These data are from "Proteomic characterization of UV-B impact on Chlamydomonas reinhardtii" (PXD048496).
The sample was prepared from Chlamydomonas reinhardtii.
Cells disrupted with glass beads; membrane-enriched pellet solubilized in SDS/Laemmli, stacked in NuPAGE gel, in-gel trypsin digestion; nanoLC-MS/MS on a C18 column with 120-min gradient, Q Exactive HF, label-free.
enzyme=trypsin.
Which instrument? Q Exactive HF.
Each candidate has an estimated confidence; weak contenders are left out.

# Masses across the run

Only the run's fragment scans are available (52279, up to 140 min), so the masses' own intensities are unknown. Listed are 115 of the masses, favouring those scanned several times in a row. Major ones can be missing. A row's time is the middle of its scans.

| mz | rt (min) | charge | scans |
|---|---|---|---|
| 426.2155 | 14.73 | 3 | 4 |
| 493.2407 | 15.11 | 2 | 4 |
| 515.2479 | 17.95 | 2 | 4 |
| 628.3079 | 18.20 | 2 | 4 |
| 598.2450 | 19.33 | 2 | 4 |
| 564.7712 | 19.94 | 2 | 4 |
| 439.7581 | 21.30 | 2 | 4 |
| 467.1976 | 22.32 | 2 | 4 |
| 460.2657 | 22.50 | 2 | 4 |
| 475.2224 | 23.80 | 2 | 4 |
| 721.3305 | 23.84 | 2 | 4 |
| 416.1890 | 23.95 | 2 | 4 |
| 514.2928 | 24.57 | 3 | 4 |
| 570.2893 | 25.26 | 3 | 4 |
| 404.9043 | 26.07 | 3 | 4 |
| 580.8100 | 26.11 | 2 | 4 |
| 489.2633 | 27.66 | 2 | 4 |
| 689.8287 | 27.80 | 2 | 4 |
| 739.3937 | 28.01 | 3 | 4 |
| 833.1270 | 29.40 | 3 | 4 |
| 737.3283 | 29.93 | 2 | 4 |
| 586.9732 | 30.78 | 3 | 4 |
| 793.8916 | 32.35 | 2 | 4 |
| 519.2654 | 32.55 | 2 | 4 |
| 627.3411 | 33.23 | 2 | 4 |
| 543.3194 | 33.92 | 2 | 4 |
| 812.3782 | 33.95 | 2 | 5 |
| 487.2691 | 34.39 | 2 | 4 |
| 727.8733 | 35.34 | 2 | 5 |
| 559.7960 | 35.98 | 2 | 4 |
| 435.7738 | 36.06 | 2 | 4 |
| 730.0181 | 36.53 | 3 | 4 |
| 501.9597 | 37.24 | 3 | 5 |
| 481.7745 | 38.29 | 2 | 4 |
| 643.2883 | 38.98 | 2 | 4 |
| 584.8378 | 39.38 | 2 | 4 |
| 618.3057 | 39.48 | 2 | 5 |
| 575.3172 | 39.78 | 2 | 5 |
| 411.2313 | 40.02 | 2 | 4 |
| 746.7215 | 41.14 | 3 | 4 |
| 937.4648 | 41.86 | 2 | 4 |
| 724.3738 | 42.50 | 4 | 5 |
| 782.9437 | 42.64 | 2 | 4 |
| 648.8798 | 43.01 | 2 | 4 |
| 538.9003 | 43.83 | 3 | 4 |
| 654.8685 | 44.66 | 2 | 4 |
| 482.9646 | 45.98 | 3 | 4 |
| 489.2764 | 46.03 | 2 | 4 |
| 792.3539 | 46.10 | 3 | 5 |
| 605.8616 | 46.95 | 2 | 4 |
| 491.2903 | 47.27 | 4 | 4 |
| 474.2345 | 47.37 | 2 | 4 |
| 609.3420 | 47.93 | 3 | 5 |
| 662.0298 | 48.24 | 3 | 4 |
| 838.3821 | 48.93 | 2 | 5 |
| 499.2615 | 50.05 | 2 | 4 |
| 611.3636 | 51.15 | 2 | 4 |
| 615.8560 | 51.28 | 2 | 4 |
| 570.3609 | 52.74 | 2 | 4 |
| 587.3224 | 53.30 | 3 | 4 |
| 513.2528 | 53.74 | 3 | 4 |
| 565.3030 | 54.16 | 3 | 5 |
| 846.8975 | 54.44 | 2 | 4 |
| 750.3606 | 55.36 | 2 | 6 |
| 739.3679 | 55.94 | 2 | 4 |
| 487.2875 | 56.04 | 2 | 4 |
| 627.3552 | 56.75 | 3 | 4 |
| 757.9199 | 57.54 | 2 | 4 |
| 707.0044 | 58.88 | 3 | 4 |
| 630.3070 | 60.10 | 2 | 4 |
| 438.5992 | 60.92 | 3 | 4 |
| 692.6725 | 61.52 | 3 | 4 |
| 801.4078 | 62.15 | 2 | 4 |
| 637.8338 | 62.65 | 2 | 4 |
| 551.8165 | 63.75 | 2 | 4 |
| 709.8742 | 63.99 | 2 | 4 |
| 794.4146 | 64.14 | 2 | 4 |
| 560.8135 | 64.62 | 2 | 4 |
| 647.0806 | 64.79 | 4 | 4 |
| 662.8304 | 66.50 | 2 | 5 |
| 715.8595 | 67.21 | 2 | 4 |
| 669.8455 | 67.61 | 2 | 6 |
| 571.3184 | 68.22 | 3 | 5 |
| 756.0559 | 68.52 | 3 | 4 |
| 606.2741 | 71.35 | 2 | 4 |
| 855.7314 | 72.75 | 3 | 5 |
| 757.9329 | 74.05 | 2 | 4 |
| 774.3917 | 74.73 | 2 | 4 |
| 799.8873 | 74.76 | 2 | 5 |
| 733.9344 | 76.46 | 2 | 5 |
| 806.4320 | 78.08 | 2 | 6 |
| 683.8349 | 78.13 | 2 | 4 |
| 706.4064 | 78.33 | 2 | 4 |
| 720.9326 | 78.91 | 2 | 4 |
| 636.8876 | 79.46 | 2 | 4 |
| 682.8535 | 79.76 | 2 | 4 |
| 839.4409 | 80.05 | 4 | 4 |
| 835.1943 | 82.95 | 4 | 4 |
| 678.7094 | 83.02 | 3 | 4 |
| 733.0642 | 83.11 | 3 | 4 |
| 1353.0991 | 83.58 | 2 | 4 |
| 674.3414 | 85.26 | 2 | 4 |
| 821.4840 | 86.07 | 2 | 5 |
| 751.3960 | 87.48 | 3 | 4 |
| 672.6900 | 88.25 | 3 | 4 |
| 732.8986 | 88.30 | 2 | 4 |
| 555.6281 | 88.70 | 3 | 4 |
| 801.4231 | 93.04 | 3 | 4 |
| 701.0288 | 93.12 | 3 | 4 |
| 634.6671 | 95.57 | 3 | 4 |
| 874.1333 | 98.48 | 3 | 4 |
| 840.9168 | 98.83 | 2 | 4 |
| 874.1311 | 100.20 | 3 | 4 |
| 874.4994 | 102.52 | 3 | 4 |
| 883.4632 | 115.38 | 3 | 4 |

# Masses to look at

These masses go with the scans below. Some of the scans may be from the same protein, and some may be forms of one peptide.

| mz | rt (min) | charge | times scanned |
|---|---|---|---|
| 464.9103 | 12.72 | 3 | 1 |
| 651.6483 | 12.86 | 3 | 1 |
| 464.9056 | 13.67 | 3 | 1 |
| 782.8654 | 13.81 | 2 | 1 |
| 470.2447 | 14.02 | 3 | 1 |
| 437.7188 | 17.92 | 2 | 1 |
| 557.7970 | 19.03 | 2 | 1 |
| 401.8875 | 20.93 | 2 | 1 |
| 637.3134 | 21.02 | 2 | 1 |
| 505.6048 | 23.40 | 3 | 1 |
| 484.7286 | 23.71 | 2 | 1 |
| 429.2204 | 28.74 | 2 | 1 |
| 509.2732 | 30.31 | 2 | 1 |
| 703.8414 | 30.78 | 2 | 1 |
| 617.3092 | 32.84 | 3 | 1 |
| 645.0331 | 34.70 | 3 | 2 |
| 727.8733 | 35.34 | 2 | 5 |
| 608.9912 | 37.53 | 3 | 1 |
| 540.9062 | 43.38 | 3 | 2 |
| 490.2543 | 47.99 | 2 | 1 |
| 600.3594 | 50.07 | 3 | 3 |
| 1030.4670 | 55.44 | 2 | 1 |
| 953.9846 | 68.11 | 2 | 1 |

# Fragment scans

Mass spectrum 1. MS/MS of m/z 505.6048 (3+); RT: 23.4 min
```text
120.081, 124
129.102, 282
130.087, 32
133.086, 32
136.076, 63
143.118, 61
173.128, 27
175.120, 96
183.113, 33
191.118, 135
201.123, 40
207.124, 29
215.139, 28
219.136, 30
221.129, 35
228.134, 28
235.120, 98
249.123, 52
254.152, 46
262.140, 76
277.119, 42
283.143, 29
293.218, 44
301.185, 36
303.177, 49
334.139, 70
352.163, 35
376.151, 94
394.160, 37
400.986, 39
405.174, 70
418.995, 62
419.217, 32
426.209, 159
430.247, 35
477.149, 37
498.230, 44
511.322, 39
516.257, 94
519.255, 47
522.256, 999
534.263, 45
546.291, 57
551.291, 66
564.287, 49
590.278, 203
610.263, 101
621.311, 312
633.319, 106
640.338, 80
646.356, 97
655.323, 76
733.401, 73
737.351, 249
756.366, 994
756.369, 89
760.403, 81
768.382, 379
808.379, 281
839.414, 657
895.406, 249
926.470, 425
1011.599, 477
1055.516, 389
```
Annotated peaks: 120.081 [immonium F], 129.102 [y1-H2O], 130.087 [y1-NH3], 136.076 [immonium Y], 262.140 [y2], 334.139 [int(FEG)], 376.151 [int(PYD)], 405.174 [int(AFEG)], 519.255 [y9-H2O++], 522.256 [y4], 610.263 [int(PHPYD)], 646.356 [b6], 756.366 [y6], 926.470 [y8], 1055.516 [y9]
Likeliest peptide: LKAFEGIPHPYDK
Estimated confidence: 99%
From: 60S ribosomal protein L13a (CHLRE_12g532550v5, A0A2K3D4X3)

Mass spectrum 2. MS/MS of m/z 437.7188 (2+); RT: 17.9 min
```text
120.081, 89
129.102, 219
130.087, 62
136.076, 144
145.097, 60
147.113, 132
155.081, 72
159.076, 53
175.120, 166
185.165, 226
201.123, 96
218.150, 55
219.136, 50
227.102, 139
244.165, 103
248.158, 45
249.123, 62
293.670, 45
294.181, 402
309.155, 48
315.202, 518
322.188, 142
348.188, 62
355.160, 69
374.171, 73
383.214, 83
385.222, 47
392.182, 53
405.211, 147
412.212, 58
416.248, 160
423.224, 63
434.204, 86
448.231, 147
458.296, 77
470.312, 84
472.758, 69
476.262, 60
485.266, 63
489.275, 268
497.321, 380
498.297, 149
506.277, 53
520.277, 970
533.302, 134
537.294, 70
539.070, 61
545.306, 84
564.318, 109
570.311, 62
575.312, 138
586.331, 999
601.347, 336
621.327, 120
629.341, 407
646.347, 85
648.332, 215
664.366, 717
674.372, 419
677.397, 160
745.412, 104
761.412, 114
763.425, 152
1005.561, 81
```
Annotated peaks: 120.081 [immonium F], 129.102 [y1-H2O], 130.087 [y1-NH3], 147.113 [y1], 155.081 [a2], 294.181 [y2], 355.160 [b4], 374.171 [int(PEF)], 405.211 [y3-H2O], 423.224 [y3], 434.204 [b5-H2O], 520.277 [y4], 621.327 [y5]
Likeliest peptide: [Gln->pyro-Glu]-QAATPEFK
Estimated confidence: 99%
From: Serine hydroxymethyltransferase (shmt, Q8W4V3)

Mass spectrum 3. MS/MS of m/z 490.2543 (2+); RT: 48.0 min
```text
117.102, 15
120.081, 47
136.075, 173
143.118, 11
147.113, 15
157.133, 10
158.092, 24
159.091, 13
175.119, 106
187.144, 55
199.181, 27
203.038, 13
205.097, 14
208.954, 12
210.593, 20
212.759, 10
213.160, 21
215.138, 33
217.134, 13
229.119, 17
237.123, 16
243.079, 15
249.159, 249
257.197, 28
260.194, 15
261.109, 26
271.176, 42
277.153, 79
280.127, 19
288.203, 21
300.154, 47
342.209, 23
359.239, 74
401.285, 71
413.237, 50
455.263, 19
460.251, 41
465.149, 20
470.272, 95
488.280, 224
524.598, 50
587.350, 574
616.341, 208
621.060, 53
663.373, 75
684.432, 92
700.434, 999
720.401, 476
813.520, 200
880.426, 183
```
Annotated peaks: 120.081 [immonium F], 158.092 [y1-NH3], 175.119 [y1], 271.176 [y2-NH3], 288.203 [y2], 401.285 [y3], 663.373 [y5], 720.401 [y6], 880.426 [y7]
Likeliest peptide: VC[Carbamidomethyl]GFDLLR
Estimated confidence: 99%
From: Inositol hexakisphosphate and diphosphoinositol-pentakisphosphate kinase (CHLRE_03g185500v5, A0A2K3DY21)
Likely interfering peptide: YLIVEALR, 2+, precursor 488.80. Ions: 277.153 [b2], 359.239 [y3], 488.280 [y4], 587.350 [y5], 700.434 [y6], 813.520 [y7]

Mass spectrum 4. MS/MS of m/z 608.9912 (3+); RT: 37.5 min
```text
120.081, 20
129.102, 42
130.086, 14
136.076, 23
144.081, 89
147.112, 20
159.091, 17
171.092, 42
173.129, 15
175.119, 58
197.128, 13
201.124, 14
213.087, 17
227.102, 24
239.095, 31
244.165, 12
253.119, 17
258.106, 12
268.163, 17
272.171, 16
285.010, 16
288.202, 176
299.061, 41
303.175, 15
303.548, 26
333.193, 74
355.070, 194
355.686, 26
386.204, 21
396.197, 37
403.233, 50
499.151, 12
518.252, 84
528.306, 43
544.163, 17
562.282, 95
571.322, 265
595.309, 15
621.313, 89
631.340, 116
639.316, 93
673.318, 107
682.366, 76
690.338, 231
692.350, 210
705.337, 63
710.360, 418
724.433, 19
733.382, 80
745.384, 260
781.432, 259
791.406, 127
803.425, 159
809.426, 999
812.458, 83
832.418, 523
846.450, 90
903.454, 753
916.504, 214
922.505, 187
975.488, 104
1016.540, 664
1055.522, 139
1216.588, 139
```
Annotated peaks: 175.119 [y1], 258.106 [b3], 288.202 [y2], 355.686 [b7++], 386.204 [y3-NH3], 396.197 [b4-H2O], 403.233 [y3], 518.252 [y4], 621.313 [b6-H2O], 631.340 [y5], 639.316 [b6], 682.366 [a7], 692.350 [b7-H2O], 710.360 [b7], 745.384 [y6], 781.432 [a8], 791.406 [b8-H2O], 809.426 [b8], 832.418 [y7], 903.454 [y8], 922.505 [b9], 1016.540 [y9]
Likeliest peptide: EGARPQAVIASNLDDLR
Estimated confidence: 99%
From: SRP54-type proteins GTP-binding domain-containing protein (CHLRE_05g241450v5, A0A2K3DT85)

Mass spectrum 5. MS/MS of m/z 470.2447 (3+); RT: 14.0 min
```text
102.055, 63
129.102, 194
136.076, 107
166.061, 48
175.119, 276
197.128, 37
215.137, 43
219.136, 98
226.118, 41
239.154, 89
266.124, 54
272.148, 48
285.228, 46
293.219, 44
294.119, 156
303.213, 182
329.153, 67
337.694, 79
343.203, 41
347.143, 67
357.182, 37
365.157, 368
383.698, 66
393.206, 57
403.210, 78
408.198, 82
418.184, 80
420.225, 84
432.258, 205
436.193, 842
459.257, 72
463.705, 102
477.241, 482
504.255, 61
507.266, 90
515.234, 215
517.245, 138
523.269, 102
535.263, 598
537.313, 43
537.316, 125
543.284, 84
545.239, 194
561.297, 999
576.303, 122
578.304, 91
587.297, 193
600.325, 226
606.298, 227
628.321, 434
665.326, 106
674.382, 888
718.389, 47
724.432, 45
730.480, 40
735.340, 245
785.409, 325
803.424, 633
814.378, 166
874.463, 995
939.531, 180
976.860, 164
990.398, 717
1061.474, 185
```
Annotated peaks: 102.055 [immonium E], 166.061 [b1], 175.119 [y1], 266.124 [a2], 272.148 [y4-H2O++], 294.119 [b2], 303.213 [y2], 337.694 [y5++], 347.143 [b3-H2O], 365.157 [b3], 393.206 [y6-H2O++], 408.198 [a4], 418.184 [b4-H2O], 432.258 [y3], 436.193 [b4], 507.266 [a5], 517.245 [b5-H2O], 535.263 [b5], 543.284 [y4-H2O], 545.239 [b10-NH3++], 561.297 [y4], 578.304 [a6], 606.298 [b6], 674.382 [y5], 735.340 [b7], 785.409 [y6-H2O], 803.424 [y6], 874.463 [y7]
Likeliest peptide: [Formyl]-HQAAVAELEEKR
Estimated confidence: 90%
From: 60S ribosomal protein L13a (CHLRE_12g532550v5, A0A2K3D4X3)

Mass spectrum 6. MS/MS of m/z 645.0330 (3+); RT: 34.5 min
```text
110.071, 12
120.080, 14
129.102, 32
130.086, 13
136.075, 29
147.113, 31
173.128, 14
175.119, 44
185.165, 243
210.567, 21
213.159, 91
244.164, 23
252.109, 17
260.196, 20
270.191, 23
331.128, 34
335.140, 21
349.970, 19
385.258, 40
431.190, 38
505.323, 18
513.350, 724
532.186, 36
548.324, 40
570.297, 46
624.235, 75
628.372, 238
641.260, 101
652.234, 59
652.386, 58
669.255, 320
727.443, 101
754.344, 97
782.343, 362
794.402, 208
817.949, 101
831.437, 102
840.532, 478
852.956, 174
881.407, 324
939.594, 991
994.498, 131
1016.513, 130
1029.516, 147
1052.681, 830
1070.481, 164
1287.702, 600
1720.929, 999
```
Annotated peaks: 110.071 [immonium H], 129.102 [y1-H2O], 130.086 [y1-NH3], 147.113 [y1], 185.165 [a2], 213.159 [b2], 244.164 [y2], 252.109 [int(NH)], 270.191 [int(LR)], 513.350 [y4], 628.372 [y5], 652.386 [y11++], 727.443 [y6], 840.532 [y7], 881.407 [b9], 939.594 [y8], 994.498 [b10], 1052.681 [y9], 1287.702 [b13-H2O], 1720.929 [y16]
Likeliest peptide: LVSGGTDNHIVLVDLRPK
Estimated confidence: 99%
From: Serine hydroxymethyltransferase (shmt, Q8W4V3)

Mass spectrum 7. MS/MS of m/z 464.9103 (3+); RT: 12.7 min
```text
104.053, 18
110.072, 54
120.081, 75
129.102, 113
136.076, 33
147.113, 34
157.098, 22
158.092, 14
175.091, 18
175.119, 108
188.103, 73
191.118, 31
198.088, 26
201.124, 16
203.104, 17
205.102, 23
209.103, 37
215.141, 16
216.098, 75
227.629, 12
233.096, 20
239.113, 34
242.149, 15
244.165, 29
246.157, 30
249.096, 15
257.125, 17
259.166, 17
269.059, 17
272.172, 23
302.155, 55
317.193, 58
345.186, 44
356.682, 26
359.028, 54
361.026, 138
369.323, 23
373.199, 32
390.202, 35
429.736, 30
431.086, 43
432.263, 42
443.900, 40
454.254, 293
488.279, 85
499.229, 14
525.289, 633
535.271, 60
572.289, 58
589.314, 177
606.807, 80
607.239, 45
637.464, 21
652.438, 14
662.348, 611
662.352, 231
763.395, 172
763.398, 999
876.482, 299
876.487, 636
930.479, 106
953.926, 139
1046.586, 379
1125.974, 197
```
Annotated peaks: 104.053 [immonium M], 110.072 [immonium H], 158.092 [y1-NH3], 175.119 [y1], 188.103 [a2], 198.088 [b2-H2O], 205.102 [int(TM-CO)], 209.103 [int(HA)], 215.141 [int(LT)], 216.098 [b2], 227.629 [y4++], 233.096 [int(TM)], 239.113 [int(TH)], 246.157 [y2], 302.155 [int(MAV)], 317.193 [y3], 373.199 [y7-H2O++], 429.736 [y8-H2O++], 454.254 [y4], 488.279 [y9++], 499.229 [b5-H2O], 525.289 [y5], 589.314 [y11++], 662.348 [y6], 763.395 [y7], 876.482 [y8], 1046.586 [y10]
Likeliest peptide: NTMAVLTHAHAAR
Estimated confidence: 99%
From: AIG1-type G domain-containing protein (CHLRE_17g734300v5, A0A2K3CR90)

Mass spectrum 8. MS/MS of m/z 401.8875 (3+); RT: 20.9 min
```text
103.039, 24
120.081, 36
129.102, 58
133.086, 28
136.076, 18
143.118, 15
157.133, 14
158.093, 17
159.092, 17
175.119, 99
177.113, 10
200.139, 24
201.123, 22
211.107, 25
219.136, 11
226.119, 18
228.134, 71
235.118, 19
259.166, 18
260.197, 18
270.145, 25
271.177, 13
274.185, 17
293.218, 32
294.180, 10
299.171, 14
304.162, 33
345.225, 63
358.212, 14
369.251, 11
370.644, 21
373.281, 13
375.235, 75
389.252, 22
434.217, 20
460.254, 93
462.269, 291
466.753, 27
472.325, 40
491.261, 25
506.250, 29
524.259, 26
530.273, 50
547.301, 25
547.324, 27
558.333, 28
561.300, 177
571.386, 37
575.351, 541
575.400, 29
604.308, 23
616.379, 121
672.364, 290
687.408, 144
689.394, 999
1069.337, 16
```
Annotated peaks: none made
Likeliest peptide: not identified

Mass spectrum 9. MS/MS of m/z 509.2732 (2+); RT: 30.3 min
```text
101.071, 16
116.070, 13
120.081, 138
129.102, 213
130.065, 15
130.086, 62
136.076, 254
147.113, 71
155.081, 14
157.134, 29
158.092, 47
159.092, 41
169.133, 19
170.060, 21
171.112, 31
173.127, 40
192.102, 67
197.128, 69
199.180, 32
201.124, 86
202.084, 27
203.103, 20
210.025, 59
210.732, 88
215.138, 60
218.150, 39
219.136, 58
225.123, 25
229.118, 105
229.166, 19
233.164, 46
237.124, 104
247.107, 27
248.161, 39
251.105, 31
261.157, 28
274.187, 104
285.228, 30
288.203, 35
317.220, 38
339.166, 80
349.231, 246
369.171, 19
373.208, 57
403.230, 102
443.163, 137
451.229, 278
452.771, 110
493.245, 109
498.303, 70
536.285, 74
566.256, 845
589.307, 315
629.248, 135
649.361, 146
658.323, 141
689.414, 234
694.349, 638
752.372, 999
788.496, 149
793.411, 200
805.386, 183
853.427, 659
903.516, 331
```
Annotated peaks: 101.071 [immonium Q], 120.081 [immonium F], 158.092 [y1-NH3], 197.128 [a2], 225.123 [b2], 339.166 [y5-NH3++], 451.229 [y3], 566.256 [y4], 694.349 [y5], 793.411 [y6]
Likeliest peptide: [Gln->pyro-Glu]-QLVKDFER
Estimated confidence: 35%
From: Inositol hexakisphosphate and diphosphoinositol-pentakisphosphate kinase (CHLRE_03g185500v5, A0A2K3DY21), if the peptide is right

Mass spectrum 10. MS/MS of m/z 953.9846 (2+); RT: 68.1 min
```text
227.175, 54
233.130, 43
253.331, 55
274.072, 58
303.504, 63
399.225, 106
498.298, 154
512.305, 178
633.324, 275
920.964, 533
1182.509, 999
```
Annotated peaks: 227.175 [b2], 399.225 [int(LADV)], 512.305 [b5], 633.324 [y7], 1182.509 [y11]
Likeliest peptide: LLADVVIPC[Carbamidomethyl]EYGLDSGGK picked at isotope +1
Estimated confidence: 60%
From: Inositol hexakisphosphate and diphosphoinositol-pentakisphosphate kinase (CHLRE_03g185500v5, A0A2K3DY21), if the peptide is right

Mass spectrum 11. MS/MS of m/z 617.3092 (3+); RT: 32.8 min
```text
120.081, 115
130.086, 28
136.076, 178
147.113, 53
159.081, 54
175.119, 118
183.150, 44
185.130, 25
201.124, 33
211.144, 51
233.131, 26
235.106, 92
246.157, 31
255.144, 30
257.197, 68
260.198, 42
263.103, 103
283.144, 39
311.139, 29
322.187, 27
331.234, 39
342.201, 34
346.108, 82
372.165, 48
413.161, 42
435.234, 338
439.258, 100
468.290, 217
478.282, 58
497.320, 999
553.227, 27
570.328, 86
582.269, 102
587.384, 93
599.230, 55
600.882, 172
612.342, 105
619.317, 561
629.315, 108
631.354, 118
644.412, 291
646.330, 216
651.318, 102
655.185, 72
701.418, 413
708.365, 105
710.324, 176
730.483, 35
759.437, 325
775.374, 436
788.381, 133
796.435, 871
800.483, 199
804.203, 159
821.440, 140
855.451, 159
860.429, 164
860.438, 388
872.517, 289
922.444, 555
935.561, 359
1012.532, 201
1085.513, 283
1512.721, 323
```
Annotated peaks: 120.081 [immonium F], 136.076 [immonium Y], 175.119 [y1], 435.234 [y3], 570.328 [b6-H2O], 582.269 [y4], 646.330 [y5-CH4SO], 701.418 [b7], 710.324 [y5], 775.374 [y6-CH4SO], 922.444 [y7-CH4SO], 1512.721 [b13]
Likeliest peptide: KISATSIYFEQM[Oxidation]PYR
Estimated confidence: 90%
From: Serine hydroxymethyltransferase (shmt, Q8W4V3)

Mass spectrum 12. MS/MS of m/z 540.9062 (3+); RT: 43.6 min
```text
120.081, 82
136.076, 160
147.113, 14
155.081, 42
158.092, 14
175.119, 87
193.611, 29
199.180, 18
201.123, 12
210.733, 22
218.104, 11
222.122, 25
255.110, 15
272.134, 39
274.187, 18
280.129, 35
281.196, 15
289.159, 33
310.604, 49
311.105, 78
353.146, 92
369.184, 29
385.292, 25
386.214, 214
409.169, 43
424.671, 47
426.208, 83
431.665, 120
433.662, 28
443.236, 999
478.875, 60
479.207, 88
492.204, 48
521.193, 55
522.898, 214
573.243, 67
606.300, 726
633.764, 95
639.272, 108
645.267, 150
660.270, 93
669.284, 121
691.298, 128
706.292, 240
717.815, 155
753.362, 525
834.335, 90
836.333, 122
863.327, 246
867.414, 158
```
Annotated peaks: 158.092 [y1-NH3], 175.119 [y1], 193.611 [y4++], 222.122 [y5++], 369.184 [y4-NH3], 386.214 [y4], 426.208 [y5-NH3], 443.236 [y5]
Likeliest peptide: NGSSSGATSPM[Oxidation]GGAGGGPR
Estimated confidence: 60%
From: Uncharacterized protein (CHLRE_15g637315v5, A0A2K3CWJ6), if the peptide is right

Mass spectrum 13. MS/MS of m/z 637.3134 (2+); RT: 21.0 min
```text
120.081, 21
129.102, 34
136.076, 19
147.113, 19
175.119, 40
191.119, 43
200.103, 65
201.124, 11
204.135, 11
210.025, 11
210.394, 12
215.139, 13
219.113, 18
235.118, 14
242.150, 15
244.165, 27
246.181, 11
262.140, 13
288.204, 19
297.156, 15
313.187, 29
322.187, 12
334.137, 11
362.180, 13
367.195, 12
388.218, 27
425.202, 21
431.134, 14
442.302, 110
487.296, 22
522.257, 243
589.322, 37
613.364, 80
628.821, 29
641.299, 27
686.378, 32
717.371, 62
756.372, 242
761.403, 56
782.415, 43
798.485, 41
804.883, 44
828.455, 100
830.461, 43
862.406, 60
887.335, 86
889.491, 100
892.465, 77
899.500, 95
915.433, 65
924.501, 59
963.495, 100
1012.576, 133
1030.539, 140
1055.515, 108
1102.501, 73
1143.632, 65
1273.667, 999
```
Against scan 1, the neutral mass is about 241.18 Da lighter. Recurring here: scan 1's y2, y4, y6 and y9.
Annotated peaks: 120.081 [immonium F], 129.102 [y1-H2O], 136.076 [immonium Y], 147.113 [y1], 191.119 [a2], 219.113 [b2], 262.140 [y2], 425.202 [y3], 522.257 [y4], 641.299 [y5-H2O], 756.372 [y6], 1055.515 [y9]
Likeliest peptide: AFEGIPHPYDK
Estimated confidence: 99%
From: 60S ribosomal protein L13a (CHLRE_12g532550v5, A0A2K3D4X3)

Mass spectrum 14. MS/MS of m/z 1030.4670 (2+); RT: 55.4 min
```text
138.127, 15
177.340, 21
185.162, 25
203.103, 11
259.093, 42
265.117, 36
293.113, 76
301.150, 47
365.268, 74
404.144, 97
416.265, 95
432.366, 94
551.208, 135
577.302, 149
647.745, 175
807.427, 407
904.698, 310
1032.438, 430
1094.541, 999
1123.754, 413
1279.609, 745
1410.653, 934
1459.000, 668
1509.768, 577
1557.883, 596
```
Annotated peaks: 259.093 [int(EE)], 265.117 [a2], 293.113 [b2], 301.150 [int(QTA)], 404.144 [b3-H2O], 416.265 [y3], 551.208 [b4], 807.427 [y6], 1094.541 [y9], 1279.609 [y11], 1410.653 [y12]
Likeliest peptide: EYEEVMGQTADLYDLQR
Estimated confidence: 90%
From: Uncharacterized protein (CHLRE_08g379200v5, A8IZ88)

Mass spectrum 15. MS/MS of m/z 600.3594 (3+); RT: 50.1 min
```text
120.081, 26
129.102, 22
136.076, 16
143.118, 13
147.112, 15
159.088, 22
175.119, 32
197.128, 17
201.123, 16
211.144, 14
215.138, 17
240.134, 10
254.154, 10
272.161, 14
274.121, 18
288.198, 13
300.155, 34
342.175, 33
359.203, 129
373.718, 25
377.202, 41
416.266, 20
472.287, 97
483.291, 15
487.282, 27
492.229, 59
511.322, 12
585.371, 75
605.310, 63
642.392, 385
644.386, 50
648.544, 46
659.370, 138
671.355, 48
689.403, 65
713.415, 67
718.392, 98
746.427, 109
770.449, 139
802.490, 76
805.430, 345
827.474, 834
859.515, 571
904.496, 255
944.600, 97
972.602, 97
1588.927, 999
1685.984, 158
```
Annotated peaks: 175.119 [y1], 211.144 [b2], 342.175 [y3-NH3], 359.203 [y3], 472.287 [y4], 585.371 [y5], 642.392 [y6], 689.403 [b7], 770.449 [y8], 802.490 [b8], 827.474 [y9], 859.515 [b9], 944.600 [a10], 972.602 [b10], 1588.927 [y17], 1685.984 [y18]
Likeliest peptide: LPPRPAGLGLGGAGLLPSR
Estimated confidence: 99%
From: AIG1-type G domain-containing protein (CHLRE_17g734300v5, A0A2K3CR90)

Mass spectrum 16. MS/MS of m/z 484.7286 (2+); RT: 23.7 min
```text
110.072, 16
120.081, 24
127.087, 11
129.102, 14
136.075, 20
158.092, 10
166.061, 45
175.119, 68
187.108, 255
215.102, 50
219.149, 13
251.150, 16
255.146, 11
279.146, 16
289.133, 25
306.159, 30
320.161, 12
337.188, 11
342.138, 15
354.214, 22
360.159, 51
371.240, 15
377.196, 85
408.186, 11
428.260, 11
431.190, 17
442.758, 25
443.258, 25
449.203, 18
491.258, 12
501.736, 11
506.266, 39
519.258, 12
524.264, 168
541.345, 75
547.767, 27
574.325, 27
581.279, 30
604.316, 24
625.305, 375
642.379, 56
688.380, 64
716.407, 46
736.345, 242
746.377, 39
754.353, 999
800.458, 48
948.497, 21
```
Annotated peaks: 120.081 [immonium F], 158.092 [y1-NH3], 175.119 [y1], 187.108 [a2], 215.102 [b2], 289.133 [y2-NH3], 306.159 [y2], 320.161 [int(TFA)], 377.196 [y3], 449.203 [int(ETFA)], 524.264 [y4], 736.345 [y6-H2O], 754.353 [y6]
Likeliest peptide: DVETFAMR
Estimated confidence: 99%
From: Serine hydroxymethyltransferase (shmt, Q8W4V3)

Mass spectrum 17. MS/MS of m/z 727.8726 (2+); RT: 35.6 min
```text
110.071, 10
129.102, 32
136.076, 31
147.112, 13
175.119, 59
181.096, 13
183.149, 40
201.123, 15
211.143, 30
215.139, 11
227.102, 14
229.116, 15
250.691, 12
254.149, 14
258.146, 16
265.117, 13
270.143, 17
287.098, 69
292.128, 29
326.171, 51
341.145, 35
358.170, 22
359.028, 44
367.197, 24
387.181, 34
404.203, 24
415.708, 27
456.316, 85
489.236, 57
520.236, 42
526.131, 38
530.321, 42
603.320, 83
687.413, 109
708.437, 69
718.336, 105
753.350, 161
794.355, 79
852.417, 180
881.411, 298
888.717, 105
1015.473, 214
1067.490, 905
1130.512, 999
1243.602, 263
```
Annotated peaks: none made
Likeliest peptide: no peptide assigned

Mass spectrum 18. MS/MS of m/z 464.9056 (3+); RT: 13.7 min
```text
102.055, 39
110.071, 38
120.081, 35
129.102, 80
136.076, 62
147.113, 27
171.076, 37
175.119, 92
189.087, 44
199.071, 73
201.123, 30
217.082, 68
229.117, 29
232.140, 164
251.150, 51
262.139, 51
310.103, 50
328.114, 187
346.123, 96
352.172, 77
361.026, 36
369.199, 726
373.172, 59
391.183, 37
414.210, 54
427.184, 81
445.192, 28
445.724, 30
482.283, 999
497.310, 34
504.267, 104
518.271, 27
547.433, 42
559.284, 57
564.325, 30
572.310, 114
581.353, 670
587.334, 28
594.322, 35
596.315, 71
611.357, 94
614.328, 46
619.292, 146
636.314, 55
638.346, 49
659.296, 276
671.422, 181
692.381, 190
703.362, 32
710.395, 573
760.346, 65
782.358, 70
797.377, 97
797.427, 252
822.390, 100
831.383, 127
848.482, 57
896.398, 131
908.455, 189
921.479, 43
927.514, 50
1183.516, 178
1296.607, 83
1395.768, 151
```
Annotated peaks: 102.055 [immonium E], 129.102 [y1-H2O], 136.076 [immonium Y], 147.113 [y1], 262.139 [y2], 373.172 [y3-H2O], 391.183 [y3], 497.310 [b5], 504.267 [y4], 594.322 [b6-NH3], 611.357 [b6], 619.292 [y5], 782.358 [y6], 896.398 [y7]
Likeliest peptide: TGKPINYDIEDK
Estimated confidence: 90%
From: Serine hydroxymethyltransferase (shmt, Q8W4V3)

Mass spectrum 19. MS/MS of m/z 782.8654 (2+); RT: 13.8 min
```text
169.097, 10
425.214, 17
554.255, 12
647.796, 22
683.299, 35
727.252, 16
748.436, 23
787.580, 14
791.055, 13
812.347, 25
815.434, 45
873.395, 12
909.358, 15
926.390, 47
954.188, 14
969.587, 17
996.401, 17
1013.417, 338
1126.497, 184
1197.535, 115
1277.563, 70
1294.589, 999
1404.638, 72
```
Annotated peaks: 169.097 [int(PA)], 425.214 [y3], 554.255 [y4], 647.796 [y11++], 683.299 [y5], 812.347 [y6], 909.358 [y7-NH3], 926.390 [y7], 1013.417 [y8], 1126.497 [y9], 1197.535 [y10], 1277.563 [y11-NH3], 1294.589 [y11], 1404.638 [y12-H2O]
Likeliest peptide: AAQPALSNEEEYSR
Estimated confidence: 99%
From: Serine hydroxymethyltransferase (shmt, Q8W4V3)

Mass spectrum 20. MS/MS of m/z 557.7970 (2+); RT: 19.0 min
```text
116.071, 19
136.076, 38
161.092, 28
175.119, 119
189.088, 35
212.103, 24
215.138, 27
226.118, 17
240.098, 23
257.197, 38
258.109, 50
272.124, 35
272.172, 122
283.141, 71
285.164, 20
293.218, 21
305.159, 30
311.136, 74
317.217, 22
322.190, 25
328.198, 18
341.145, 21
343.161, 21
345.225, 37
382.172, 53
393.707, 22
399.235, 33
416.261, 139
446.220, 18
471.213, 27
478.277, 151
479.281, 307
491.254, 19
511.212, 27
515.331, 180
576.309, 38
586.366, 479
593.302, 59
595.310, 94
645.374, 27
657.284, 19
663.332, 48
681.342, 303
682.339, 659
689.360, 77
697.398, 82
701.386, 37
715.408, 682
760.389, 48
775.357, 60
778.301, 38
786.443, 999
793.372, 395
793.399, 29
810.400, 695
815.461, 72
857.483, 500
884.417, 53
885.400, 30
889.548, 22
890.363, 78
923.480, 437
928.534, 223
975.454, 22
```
Annotated peaks: 175.119 [y1], 240.098 [b3-H2O], 258.109 [b3], 272.124 [int(AAE)], 311.136 [b4-H2O], 328.198 [y3-NH3], 343.161 [int(AAAE)], 345.225 [y3], 382.172 [b5-H2O], 399.235 [y4-NH3], 416.261 [y4], 511.212 [b6-H2O], 515.331 [y5], 586.366 [y6], 697.398 [y7-H2O], 715.408 [y7], 786.443 [y8], 857.483 [y9]
Likeliest peptide: EGAAAEAVAGLR
Estimated confidence: 99%
From: AIG1-type G domain-containing protein (CHLRE_17g734300v5, A0A2K3CR90)

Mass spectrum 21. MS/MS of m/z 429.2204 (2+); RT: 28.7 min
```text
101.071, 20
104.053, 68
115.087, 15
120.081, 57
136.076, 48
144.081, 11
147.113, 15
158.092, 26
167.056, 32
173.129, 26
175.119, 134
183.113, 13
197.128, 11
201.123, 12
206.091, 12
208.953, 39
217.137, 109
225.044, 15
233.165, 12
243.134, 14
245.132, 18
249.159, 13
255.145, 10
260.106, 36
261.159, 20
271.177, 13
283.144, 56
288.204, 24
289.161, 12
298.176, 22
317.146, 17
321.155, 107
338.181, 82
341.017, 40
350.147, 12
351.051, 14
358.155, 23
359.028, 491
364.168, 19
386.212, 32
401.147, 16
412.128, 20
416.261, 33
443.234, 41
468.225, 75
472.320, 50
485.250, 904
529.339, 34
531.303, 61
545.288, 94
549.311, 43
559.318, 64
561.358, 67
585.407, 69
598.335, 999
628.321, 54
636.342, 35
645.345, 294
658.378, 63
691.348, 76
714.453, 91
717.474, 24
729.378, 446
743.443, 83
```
Annotated peaks: 101.071 [a2], 104.053 [immonium M], 120.081 [immonium F], 136.076 [immonium Y], 158.092 [y1-NH3], 175.119 [y1], 217.137 [int(MI-CO)], 233.165 [int(IF-CO)], 245.132 [int(MI)], 260.106 [b3], 261.159 [int(IF)], 321.155 [y2-NH3], 338.181 [y2], 468.225 [y3-NH3], 485.250 [y3], 598.335 [y4], 729.378 [y5]
Likeliest peptide: GAMIFYR
Estimated confidence: 99%
From: Serine hydroxymethyltransferase (shmt, Q8W4V3)

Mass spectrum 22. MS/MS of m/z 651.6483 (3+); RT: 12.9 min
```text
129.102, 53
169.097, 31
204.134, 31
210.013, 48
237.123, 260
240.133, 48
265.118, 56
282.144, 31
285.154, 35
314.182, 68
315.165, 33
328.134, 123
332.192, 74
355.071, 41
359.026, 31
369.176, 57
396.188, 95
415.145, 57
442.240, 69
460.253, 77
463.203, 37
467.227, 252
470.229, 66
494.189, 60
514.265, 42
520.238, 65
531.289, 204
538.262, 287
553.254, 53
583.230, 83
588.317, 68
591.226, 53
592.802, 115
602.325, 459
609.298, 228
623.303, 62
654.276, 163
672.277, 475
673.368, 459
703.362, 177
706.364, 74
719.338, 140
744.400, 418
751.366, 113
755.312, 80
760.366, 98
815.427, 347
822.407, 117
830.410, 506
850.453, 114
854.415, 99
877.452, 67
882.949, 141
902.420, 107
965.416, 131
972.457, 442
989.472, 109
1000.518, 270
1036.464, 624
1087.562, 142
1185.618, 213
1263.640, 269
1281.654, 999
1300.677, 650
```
Annotated peaks: 129.102 [y1-H2O], 169.097 [int(PA)], 204.134 [y2], 240.133 [int(PAA)], 282.144 [int(PPS)], 285.154 [int(AAAA)], 314.182 [y3-H2O], 315.165 [y3-NH3], 332.192 [y3], 396.188 [int(PPSGG)], 415.145 [b4-H2O], 442.240 [y4-H2O], 460.253 [y4], 467.227 [int(PPSGGA)], 514.265 [y5-NH3], 531.289 [y5], 583.230 [b6-H2O], 592.802 [y14++], 602.325 [y6], 654.276 [b7-H2O], 672.277 [b7], 673.368 [y7], 703.362 [y17-H2O++], 744.400 [y8], 815.427 [y9], 1000.518 [y12], 1087.562 [y13], 1263.640 [y15-H2O], 1281.654 [y15]
Likeliest peptide: ETDSPAAPPSGGAAAAAAQQGK
Estimated confidence: 99%
From: Uncharacterized protein (CHLRE_16g682800v5, A0A2K3CUY2)

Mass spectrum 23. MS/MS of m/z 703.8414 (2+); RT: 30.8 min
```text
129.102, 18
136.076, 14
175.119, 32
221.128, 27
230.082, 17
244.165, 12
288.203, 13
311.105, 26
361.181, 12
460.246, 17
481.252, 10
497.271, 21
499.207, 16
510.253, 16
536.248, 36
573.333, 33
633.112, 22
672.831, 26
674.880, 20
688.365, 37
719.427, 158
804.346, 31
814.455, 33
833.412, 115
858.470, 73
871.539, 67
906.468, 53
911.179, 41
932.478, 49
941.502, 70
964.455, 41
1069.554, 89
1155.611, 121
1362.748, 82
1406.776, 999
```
Annotated peaks: 175.119 [y1], 361.181 [y3], 460.246 [y4], 573.333 [y5], 688.365 [y6], 858.470 [y8], 941.502 [y9-CH4SO]
Likeliest peptide: LC[Carbamidomethyl]QM[Oxidation]GLDLVEGR
Estimated confidence: 90%
From: T-complex protein 1 subunit alpha (CHLRE_10g439100v5, A8IIP9)

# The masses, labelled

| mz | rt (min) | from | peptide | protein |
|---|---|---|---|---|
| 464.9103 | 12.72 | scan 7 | NTMAVLTHAHAAR | AIG1-type G domain-containing protein (A0A2K3CR90) |
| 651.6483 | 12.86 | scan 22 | ETDSPAAPPSGGAAAAAAQQGK | Uncharacterized protein (A0A2K3CUY2) |
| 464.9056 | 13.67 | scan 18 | TGKPINYDIEDK | shmt |
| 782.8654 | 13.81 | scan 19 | AAQPALSNEEEYSR | shmt |
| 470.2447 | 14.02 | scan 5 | [Formyl]-HQAAVAELEEKR | 60S ribosomal protein L13a (A0A2K3D4X3) |
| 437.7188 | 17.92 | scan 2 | [Gln->pyro-Glu]-QAATPEFK | shmt |
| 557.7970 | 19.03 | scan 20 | EGAAAEAVAGLR | AIG1-type G domain-containing protein (A0A2K3CR90) |
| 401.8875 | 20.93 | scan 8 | unknown | - |
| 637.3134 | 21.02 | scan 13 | AFEGIPHPYDK | 60S ribosomal protein L13a (A0A2K3D4X3) |
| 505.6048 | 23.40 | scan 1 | LKAFEGIPHPYDK | 60S ribosomal protein L13a (A0A2K3D4X3) |
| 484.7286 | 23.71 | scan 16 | DVETFAMR | shmt |
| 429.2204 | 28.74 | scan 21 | GAMIFYR | shmt |
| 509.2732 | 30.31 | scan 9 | [Gln->pyro-Glu]-QLVKDFER (only a guess) | Inositol hexakisphosphate and diphosphoinositol-pentakisphosphate kinase (A0A2K3DY21), if the peptide is right |
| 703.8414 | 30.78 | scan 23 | LC[Carbamidomethyl]QM[Oxidation]GLDLVEGR | T-complex protein 1 subunit alpha (A8IIP9) |
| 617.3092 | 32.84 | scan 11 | KISATSIYFEQM[Oxidation]PYR | shmt |
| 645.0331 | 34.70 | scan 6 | LVSGGTDNHIVLVDLRPK | shmt |
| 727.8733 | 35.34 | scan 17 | unknown | - |
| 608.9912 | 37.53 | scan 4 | EGARPQAVIASNLDDLR | SRP54-type proteins GTP-binding domain-containing protein (A0A2K3DT85) |
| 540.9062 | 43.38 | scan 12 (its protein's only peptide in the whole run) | NGSSSGATSPM[Oxidation]GGAGGGPR (uncertain) | Uncharacterized protein (A0A2K3CWJ6), if the peptide is right (rests on one peptide) |
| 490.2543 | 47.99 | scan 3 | VC[Carbamidomethyl]GFDLLR | Inositol hexakisphosphate and diphosphoinositol-pentakisphosphate kinase (A0A2K3DY21) |
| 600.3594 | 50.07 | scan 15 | LPPRPAGLGLGGAGLLPSR | AIG1-type G domain-containing protein (A0A2K3CR90) |
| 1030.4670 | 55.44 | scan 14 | EYEEVMGQTADLYDLQR | Uncharacterized protein (A8IZ88) |
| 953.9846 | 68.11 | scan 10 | LLADVVIPC[Carbamidomethyl]EYGLDSGGK picked at isotope +1 (uncertain) | Inositol hexakisphosphate and diphosphoinositol-pentakisphosphate kinase (A0A2K3DY21), if the peptide is right |

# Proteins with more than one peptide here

- Scans 1, 5 and 13: 3 peptides of 60S ribosomal protein L13a (CHLRE_12g532550v5, A0A2K3D4X3). These scans cover residues 88-100 and 135-146 of its 173 residues.
- Scans 2, 6, 11, 16, 18, 19 and 21: 7 peptides of Serine hydroxymethyltransferase (shmt, Q8W4V3). These scans cover residues 28-41, 194-208, 299-305, 315-326, 353-360, 384-401 and 498-505 of its 520 residues.
- Scans 7, 15 and 20: 3 peptides of AIG1-type G domain-containing protein (CHLRE_17g734300v5, A0A2K3CR90). These scans cover residues 39-57, 268-279 and 400-412 of its 967 residues.